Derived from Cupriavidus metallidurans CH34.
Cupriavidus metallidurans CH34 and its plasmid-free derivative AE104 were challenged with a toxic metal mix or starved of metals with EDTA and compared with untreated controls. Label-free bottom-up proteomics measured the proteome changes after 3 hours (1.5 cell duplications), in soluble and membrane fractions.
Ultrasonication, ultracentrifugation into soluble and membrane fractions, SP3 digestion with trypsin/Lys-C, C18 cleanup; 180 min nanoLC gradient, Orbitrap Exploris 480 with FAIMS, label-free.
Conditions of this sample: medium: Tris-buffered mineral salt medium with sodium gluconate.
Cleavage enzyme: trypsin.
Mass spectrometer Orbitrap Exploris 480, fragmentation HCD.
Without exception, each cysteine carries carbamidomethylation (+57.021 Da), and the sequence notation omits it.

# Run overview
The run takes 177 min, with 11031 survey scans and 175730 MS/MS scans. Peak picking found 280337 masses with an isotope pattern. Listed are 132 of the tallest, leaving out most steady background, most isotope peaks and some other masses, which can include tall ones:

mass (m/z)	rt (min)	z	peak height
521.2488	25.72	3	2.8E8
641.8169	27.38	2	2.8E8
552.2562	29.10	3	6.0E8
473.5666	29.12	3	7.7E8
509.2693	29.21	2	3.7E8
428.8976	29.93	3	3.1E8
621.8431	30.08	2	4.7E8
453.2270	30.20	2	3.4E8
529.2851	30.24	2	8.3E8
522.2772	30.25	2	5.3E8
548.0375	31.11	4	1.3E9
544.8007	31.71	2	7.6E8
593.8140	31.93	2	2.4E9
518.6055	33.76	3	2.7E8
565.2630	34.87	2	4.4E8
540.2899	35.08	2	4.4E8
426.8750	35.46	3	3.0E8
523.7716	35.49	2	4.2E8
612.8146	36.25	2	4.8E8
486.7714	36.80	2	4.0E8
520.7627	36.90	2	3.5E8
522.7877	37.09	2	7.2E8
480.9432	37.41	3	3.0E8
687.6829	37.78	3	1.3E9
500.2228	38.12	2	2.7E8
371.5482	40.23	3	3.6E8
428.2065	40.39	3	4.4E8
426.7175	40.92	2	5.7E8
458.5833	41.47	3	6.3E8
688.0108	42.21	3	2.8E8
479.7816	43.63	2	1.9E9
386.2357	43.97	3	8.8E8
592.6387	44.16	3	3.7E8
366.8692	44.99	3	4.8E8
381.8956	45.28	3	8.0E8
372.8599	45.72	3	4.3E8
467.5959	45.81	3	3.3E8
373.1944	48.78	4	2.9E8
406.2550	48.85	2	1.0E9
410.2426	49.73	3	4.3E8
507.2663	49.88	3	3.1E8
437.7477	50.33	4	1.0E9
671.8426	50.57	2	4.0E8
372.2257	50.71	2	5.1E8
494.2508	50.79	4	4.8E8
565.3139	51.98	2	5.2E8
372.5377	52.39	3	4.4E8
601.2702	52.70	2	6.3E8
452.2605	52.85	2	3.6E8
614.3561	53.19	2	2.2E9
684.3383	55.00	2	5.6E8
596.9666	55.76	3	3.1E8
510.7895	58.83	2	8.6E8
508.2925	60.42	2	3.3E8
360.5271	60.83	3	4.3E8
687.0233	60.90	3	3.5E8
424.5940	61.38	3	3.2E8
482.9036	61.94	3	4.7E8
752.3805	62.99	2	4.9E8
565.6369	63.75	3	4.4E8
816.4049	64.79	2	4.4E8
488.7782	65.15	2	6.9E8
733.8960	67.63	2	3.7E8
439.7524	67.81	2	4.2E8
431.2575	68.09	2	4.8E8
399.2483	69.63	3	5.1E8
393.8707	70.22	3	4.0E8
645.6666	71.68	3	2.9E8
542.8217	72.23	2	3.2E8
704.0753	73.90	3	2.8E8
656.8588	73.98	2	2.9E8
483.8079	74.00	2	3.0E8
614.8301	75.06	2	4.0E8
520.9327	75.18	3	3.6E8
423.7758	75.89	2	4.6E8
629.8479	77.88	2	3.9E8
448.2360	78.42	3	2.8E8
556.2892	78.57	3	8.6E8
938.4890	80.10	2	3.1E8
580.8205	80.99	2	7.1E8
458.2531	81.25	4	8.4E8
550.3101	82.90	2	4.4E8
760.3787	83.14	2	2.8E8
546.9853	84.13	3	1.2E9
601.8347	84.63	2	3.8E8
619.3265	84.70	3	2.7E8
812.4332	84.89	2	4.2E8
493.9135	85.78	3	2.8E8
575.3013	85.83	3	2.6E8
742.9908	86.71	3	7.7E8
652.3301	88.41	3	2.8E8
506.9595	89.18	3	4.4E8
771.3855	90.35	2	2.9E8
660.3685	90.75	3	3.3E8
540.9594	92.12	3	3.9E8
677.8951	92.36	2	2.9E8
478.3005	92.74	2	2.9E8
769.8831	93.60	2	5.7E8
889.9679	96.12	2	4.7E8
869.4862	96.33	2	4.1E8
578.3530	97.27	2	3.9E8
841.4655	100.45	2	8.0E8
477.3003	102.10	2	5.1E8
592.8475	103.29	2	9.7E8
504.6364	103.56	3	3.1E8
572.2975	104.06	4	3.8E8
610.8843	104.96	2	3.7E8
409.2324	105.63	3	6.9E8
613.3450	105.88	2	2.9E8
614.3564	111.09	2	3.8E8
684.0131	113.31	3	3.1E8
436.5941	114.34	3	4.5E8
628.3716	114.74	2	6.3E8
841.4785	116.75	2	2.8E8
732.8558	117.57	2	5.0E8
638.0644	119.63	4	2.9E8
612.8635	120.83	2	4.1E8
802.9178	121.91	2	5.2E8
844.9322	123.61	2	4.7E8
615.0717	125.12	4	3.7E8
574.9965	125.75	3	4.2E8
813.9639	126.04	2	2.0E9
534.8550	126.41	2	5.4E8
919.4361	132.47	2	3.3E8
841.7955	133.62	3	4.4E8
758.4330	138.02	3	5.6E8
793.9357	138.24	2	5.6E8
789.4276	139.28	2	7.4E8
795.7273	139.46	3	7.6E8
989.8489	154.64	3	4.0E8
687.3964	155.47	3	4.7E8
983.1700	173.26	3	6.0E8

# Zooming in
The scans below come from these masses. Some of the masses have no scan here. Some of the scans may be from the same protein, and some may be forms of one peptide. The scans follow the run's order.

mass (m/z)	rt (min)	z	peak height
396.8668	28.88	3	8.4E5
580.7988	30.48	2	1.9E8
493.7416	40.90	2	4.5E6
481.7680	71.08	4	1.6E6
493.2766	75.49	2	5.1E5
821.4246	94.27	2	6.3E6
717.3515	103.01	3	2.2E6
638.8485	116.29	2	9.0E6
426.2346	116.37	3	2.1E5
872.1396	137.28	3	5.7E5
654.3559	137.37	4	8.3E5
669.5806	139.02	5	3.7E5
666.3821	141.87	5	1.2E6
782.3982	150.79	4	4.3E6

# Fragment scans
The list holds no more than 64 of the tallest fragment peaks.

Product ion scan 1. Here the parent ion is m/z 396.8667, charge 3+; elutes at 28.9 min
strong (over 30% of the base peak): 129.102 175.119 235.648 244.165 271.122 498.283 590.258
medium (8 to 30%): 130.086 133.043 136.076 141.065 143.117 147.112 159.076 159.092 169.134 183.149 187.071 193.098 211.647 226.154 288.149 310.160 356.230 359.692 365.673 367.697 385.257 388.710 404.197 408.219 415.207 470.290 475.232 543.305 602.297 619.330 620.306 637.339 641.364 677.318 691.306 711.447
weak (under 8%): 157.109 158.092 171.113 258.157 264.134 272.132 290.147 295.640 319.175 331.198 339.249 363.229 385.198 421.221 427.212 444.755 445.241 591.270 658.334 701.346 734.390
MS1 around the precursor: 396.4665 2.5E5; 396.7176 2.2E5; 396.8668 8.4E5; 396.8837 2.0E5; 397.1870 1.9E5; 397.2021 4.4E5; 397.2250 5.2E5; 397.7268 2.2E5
Fragment annotation: 147.112 y1, 244.165 y2, 404.197 y3, 475.232 y4, 590.258 y5, 691.306 y6, 288.149 b2, 385.198 b3, 498.283 b4, 129.102 y1-18, 130.086 y1-17, 226.154 y2-18, 271.122 b2-17, 470.290 a4, 133.043 imm(C(cam))
First choice: MRPLTDACPK
Probability: 99%
Source protein: Nucleoside-diphosphate-sugar pyrophosphorylase (Rmet_0433, Q1LRA7)

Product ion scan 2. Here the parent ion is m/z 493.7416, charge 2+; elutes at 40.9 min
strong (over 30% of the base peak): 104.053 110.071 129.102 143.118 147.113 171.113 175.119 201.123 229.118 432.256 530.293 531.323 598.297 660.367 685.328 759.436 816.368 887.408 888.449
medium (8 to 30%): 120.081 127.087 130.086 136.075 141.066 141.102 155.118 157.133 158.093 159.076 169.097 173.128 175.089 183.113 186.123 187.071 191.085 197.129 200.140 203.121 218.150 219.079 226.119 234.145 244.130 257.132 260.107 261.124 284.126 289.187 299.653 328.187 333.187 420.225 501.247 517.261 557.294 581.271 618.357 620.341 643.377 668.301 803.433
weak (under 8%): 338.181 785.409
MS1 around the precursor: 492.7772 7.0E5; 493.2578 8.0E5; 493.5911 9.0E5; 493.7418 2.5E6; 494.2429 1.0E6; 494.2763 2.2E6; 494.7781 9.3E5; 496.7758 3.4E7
Fragment annotation: 175.119 y1, 338.181 y2, 501.247 y3, 598.297 y4, 299.653 y4^2+, 685.328 y5, 816.368 y6, 887.408 y7, 171.113 b2, 158.093 y1-17, 581.271 y4-17, 668.301 y5-17, 143.118 a2, 104.053 imm(M), 136.075 imm(Y)
First choice: VAMSPYYR
Probability: 99%
Source protein: Nucleoside-diphosphate-sugar pyrophosphorylase (Rmet_0433, Q1LRA7)
Likely also present: VEVEVVGTR (2+, m/z 494.28): 229.118 b2, 328.187 b3, 333.187 y3, 432.256 y4, 531.323 y5, 660.367 y6, 759.436 y7

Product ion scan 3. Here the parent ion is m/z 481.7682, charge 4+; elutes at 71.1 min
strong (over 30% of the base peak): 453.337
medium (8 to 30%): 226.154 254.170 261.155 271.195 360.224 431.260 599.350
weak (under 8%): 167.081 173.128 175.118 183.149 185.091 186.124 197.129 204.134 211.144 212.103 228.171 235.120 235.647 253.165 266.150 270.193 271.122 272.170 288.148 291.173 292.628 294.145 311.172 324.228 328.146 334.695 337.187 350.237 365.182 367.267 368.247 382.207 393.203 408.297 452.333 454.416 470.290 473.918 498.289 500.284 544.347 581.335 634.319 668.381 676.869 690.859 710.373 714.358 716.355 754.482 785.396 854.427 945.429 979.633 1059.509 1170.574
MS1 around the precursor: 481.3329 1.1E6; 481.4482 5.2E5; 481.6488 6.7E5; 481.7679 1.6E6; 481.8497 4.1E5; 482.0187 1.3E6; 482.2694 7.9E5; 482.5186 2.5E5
Compared with scan 1, this peptide measures about 735.47 Da heavier. Shared peaks include scan 1's b2 and b4. Moved by the same mass: that scan's y2 to 979.633 (y10 here).
Fragment annotation: 204.134 y2, 261.155 y3, 360.224 y4, 431.260 y5, 544.347 y6, 754.482 y8, 979.633 y10, 288.148 b2, 498.289 b4, 714.358 b6, 785.396 b7, 393.203 b7^2+, 945.429 b8, 1170.574 b10, 634.319 b11^2+, 690.859 b12^2+, 186.124 y2-18, 271.122 b2-17, 470.290 a4, 324.228 int. PLL
First choice: MRPLTDACPKPLLAVGGK
Probability: 99%
Source protein: Nucleoside-diphosphate-sugar pyrophosphorylase (Rmet_0433, Q1LRA7)

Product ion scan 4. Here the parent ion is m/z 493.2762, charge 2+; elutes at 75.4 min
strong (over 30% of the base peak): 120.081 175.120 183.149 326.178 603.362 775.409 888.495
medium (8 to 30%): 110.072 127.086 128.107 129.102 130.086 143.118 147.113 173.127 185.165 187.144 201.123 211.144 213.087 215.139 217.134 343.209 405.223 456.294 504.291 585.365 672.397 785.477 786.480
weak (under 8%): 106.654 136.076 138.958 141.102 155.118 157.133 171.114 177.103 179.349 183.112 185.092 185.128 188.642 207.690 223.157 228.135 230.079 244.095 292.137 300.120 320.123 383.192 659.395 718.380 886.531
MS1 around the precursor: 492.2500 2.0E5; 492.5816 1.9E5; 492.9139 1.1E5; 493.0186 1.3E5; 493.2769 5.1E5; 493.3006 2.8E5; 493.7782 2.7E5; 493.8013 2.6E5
Fragment annotation: 175.120 y1, 343.209 y3, 456.294 y4, 603.362 y5, 775.409 y7, 888.495 y8, 211.144 b2, 383.192 b4, 183.149 a2, 143.118 int. LG-28, 171.114 int. LG, 320.123 int. GDF, 120.081 imm(F)
First choice: PLGDFIPAR
Probability: 99%
Source protein: Sensor kinase (Sensor kinase, two-component system) (Rmet_4515, Q1LEP6)

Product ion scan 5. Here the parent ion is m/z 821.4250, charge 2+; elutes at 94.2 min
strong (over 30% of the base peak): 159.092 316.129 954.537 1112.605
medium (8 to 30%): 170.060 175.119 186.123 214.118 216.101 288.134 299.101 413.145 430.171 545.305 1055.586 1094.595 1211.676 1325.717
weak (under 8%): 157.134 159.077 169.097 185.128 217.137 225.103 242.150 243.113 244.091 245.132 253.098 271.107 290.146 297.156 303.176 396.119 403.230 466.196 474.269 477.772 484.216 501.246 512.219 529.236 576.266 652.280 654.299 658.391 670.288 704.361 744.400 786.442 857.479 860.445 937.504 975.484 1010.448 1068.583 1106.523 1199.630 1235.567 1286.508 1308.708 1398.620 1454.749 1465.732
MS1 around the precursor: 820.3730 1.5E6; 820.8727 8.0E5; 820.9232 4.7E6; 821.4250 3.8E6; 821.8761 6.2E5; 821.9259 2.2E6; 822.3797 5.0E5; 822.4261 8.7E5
Fragment annotation: 175.119 y1, 290.146 y2, 403.230 y3, 474.269 y4, 545.305 y5, 658.391 y6, 786.442 y7, 857.479 y8, 954.537 y9, 477.772 y9^2+, 1055.586 y10, 1112.605 y11, 1211.676 y12, 1325.717 y13, 1454.749 y14, 316.129 b2, 430.171 b3, 529.236 b4, 937.504 y9-17, 1094.595 y11-18, 413.145 b3-17, 512.219 b4-17, 670.288 b6-17, 288.134 a2, 501.246 a4, 157.134 int. LA-28, 159.077 int. GT, 169.097 int. PA, 185.128 int. LA, 186.123 int. NV-28, 214.118 int. NV, 242.150 int. QL, 244.091 int. EN, 297.156 int. PAQ, 159.092 imm(W)
First choice: WENVGTPAQLAALDR isolated at M+1
Probability: 99%
Source protein: Nucleoside-diphosphate-sugar pyrophosphorylase (Rmet_0433, Q1LRA7)

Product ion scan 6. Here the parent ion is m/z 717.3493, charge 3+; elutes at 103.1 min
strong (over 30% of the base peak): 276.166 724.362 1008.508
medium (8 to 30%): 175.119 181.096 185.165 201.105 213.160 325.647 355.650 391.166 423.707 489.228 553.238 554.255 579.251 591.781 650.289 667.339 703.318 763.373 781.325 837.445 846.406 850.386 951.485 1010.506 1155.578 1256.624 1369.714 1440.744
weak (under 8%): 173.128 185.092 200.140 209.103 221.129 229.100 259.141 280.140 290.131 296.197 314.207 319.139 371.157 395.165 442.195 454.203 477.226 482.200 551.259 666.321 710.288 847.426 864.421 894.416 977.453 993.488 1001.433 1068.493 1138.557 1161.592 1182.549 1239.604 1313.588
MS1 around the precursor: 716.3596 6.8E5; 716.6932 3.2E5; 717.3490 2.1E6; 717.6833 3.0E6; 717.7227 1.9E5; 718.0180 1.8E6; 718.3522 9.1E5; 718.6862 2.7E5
Fragment annotation: 175.119 y1, 276.166 y2, 554.255 y4, 667.339 y5, 724.362 y6, 837.445 y7, 951.485 y8, 1008.508 y9, 1155.578 y10, 1256.624 y11, 1369.714 y12, 1440.744 y13, 229.100 b2, 710.288 b7, 355.650 b7^2+, 781.325 b8, 391.166 b8^2+, 894.416 b9, 1313.588 b13, 259.141 y2-17, 1138.557 y10-17, 1239.604 y11-17, 977.453 b10-18, 489.228 b10-18^2+, 201.105 a2, 185.092 int. PS, 209.103 int. AH, 280.140 int. AHA, 319.139 int. FGN, 371.157 int. PSAD, 395.165 int. ADAH, 442.195 int. PSADA, 579.251 int. PSADAH
First choice: MPSADAHALTFGNIGLYDTR
Probability: 99%
Source protein: Nucleoside-diphosphate-sugar pyrophosphorylase (Rmet_0433, Q1LRA7)

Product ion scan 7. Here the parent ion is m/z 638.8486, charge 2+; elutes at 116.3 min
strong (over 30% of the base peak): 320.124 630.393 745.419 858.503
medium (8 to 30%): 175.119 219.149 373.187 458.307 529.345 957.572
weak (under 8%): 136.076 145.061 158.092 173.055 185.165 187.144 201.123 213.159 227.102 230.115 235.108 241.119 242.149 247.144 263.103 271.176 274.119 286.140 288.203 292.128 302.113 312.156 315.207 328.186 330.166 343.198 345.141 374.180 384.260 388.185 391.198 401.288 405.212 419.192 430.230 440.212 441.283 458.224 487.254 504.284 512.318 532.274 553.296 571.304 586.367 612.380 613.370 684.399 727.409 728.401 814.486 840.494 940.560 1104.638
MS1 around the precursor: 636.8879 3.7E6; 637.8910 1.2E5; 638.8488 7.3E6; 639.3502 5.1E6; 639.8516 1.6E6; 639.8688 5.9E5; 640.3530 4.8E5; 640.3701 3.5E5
Fragment annotation: 175.119 y1, 288.203 y2, 401.288 y3, 458.307 y4, 529.345 y5, 630.393 y6, 745.419 y7, 858.503 y8, 957.572 y9, 1104.638 y10, 173.055 b2, 320.124 b3, 419.192 b4, 532.274 b5, 158.092 y1-17, 271.176 y2-17, 384.260 y3-17, 441.283 y4-17, 512.318 y5-17, 612.380 y6-18, 613.370 y6-17, 727.409 y7-18, 840.494 y8-18, 302.113 b3-18, 145.061 a2, 292.128 a3, 391.198 a4, 504.284 a5, 185.165 int. VL-28, 213.159 int. VL, 219.149 int. FV-28, 230.115 int. TAG, 235.108 int. DF-28, 242.149 int. AGL, 247.144 int. FV, 263.103 int. DF, 312.156 int. LDT-18, 328.186 int. VLD, 330.166 int. LDT, 343.198 int. TAGL, 345.141 int. DTAG
First choice: GDFVLDTAGLLR
Probability: 99%
Source protein: Nucleoside-diphosphate-sugar pyrophosphorylase (Rmet_0433, Q1LRA7)

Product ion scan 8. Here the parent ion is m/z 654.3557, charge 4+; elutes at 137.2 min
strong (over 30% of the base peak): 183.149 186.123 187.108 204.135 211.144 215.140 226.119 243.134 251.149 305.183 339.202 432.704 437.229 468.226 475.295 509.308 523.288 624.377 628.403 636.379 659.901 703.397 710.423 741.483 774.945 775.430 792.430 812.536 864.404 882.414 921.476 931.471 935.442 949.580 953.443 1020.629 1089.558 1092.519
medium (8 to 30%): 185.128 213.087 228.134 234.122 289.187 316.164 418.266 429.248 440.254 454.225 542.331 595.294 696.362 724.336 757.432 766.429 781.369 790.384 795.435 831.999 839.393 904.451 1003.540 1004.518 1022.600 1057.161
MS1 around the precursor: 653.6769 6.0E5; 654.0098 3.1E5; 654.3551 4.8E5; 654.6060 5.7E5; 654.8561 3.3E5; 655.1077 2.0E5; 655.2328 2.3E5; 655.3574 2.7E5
Fragment annotation: 204.135 y2, 305.183 y3, 418.266 y4, 628.403 y6, 741.483 y7, 812.536 y8, 949.580 y9, 475.295 y9^2+, 1020.629 y10, 624.377 y13^2+, 659.901 y14^2+, 710.423 y15^2+, 774.945 y16^2+, 251.149 b2, 437.229 b3, 595.294 b5, 724.336 b6, 781.369 b7, 882.414 b8, 953.443 b9, 186.123 y2-18, 187.108 y2-17, 766.429 y16-17^2+, 864.404 b8-18, 432.704 b8-18^2+, 935.442 b9-18, 468.226 b9-18^2+, 183.149 int. LP-28, 185.128 int. AL, 211.144 int. LP, 215.140 int. LT, 228.134 int. GGI, 243.134 int. LE
First choice: IHWSAEGTALETAGGIAHALPLLTGK
Probability: 99%
Source protein: Nucleoside-diphosphate-sugar pyrophosphorylase (Rmet_0433, Q1LRA7)

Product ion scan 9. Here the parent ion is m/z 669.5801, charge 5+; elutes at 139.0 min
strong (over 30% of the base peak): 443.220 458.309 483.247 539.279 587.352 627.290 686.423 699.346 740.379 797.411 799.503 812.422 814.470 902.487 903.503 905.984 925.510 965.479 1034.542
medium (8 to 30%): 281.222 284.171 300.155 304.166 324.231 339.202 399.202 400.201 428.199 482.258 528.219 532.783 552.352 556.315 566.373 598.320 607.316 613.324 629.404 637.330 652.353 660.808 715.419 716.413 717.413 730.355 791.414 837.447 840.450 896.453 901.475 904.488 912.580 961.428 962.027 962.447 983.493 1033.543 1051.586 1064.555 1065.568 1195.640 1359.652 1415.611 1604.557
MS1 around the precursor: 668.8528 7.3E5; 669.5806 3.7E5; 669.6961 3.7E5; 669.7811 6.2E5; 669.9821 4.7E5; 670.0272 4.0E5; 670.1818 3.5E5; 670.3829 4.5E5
Fragment annotation: 458.309 y4, 587.352 y5, 686.423 y6, 814.470 y7, 730.355 b6, 961.428 b8, 840.450 b15^2+
First choice: M[Oxidation]RPLTDACPKPLLAVGGKPLIVWQVEALVR
Probability: 60%
Runners-up: other (40%)
Source protein: Nucleoside-diphosphate-sugar pyrophosphorylase (Rmet_0433, Q1LRA7), if the peptide is right
Likely also present: HFDQVIGVSVLLSVDNHK (3+, m/z 669.69): 284.171 y2, 528.219 b4, 627.290 b5, 699.346 y6, 812.422 y7, 925.510 y8, 983.493 b9, 1195.640 b11

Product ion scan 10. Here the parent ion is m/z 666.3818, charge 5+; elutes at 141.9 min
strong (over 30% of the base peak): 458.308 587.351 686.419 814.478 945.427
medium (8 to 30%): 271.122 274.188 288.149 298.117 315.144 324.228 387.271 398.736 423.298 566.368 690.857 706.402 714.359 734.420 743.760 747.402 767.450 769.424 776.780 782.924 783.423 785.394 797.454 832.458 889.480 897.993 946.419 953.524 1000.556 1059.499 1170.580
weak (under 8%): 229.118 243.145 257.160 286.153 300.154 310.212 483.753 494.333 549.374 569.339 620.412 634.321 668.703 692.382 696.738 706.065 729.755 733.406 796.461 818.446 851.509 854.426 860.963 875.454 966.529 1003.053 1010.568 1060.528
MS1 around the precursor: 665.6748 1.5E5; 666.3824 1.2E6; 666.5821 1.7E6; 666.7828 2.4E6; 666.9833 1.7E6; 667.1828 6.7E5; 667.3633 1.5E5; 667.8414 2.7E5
Against scan 3, the neutral mass is about 1403.83 Da heavier. Recurring here: scan 3's b2, b6, b7, b8, b10, b11^2+ and b12^2+.
Fragment annotation: 274.188 y2, 387.271 y3, 458.308 y4, 587.351 y5, 686.419 y6, 814.478 y7, 1000.556 y8, 288.149 b2, 714.359 b6, 785.394 b7, 945.427 b8, 1170.580 b10, 634.321 b11^2+, 690.857 b12^2+, 747.402 b13^2+, 782.924 b14^2+, 832.458 b15^2+, 860.963 b16^2+, 889.480 b17^2+, 953.524 b18^2+, 706.065 b20^3+, 743.760 b21^3+, 776.780 b22^3+, 257.160 y2-17, 569.339 y5-18, 796.461 y7-18, 797.454 y7-17, 398.736 y7-18^2+, 271.122 b2-17, 229.118 int. VE, 243.145 int. GGK, 286.153 int. VW, 300.154 int. VEA, 315.144 int. WQ, 324.228 int. PLL, 423.298 int. PLIV, 494.333 int. PLLAV, 549.374 int. PKPLL, 620.412 int. PKPLLA, 706.402 b20^3+ isotope, 783.423 b14^2+ isotope
First choice: MRPLTDACPKPLLAVGGKPLIVWQVEALVR
Probability: 99%
Source protein: Nucleoside-diphosphate-sugar pyrophosphorylase (Rmet_0433, Q1LRA7)

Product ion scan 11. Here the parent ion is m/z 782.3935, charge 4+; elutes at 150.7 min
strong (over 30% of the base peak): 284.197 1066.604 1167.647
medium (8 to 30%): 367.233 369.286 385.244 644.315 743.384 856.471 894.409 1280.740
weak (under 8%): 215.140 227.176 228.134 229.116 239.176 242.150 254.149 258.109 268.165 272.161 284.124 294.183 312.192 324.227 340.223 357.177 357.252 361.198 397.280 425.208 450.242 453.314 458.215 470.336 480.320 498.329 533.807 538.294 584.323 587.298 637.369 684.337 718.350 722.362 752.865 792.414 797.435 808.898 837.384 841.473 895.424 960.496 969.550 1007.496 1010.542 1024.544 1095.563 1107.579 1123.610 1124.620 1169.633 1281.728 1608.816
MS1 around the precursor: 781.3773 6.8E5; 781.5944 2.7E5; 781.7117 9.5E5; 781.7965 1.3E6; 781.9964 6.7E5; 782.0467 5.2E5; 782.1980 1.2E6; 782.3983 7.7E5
Fragment annotation: 450.242 y4, 722.362 y7, 837.384 y8, 894.409 y9, 1007.496 y10, 242.150 b3
First choice: AGLTDIVIN[Deamidated]HAWLGEQLESALGDGSQFGAR
Probability: 45%
Runners-up: AGLTDIVINHAWLGEQ[Deamidated]LESALGDGSQFGAR (10%); other (45%)
Source protein: Nucleoside-diphosphate-sugar pyrophosphorylase (Rmet_0433, Q1LRA7), if the peptide is right

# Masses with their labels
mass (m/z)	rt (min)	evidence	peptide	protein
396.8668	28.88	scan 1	MRPLTDACPK	Nucleoside-diphosphate-sugar pyrophosphorylase (Q1LRA7)
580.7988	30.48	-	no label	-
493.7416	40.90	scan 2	VAMSPYYR	Nucleoside-diphosphate-sugar pyrophosphorylase (Q1LRA7)
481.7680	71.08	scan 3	MRPLTDACPKPLLAVGGK	Nucleoside-diphosphate-sugar pyrophosphorylase (Q1LRA7)
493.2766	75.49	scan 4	PLGDFIPAR	Sensor kinase (Sensor kinase, two-component system) (Q1LEP6)
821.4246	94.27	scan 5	WENVGTPAQLAALDR isolated at M+1	Nucleoside-diphosphate-sugar pyrophosphorylase (Q1LRA7)
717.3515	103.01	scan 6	MPSADAHALTFGNIGLYDTR	Nucleoside-diphosphate-sugar pyrophosphorylase (Q1LRA7)
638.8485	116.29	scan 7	GDFVLDTAGLLR	Nucleoside-diphosphate-sugar pyrophosphorylase (Q1LRA7)
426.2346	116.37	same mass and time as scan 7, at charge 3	GDFVLDTAGLLR	Nucleoside-diphosphate-sugar pyrophosphorylase (Q1LRA7)
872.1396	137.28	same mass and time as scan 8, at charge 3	IHWSAEGTALETAGGIAHALPLLTGK	Nucleoside-diphosphate-sugar pyrophosphorylase (Q1LRA7)
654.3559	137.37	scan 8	IHWSAEGTALETAGGIAHALPLLTGK	Nucleoside-diphosphate-sugar pyrophosphorylase (Q1LRA7)
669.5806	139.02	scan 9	M[Oxidation]RPLTDACPKPLLAVGGKPLIVWQVEALVR (uncertain)	Nucleoside-diphosphate-sugar pyrophosphorylase (Q1LRA7), if the peptide is right
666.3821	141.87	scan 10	MRPLTDACPKPLLAVGGKPLIVWQVEALVR	Nucleoside-diphosphate-sugar pyrophosphorylase (Q1LRA7)
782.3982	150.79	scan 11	AGLTDIVIN[Deamidated]HAWLGEQLESALGDGSQFGAR (only a guess)	Nucleoside-diphosphate-sugar pyrophosphorylase (Q1LRA7), if the peptide is right

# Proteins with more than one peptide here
- Scans 1, 2, 3, 5, 6, 7, 8 and 10: 8 peptides of Nucleoside-diphosphate-sugar pyrophosphorylase (Rmet_0433, Q1LRA7). These scans cover residues 11-40, 71-96, 148-179, 190-197 and 214-228 of its 232 residues. Scans 9 and 11 may belong here too.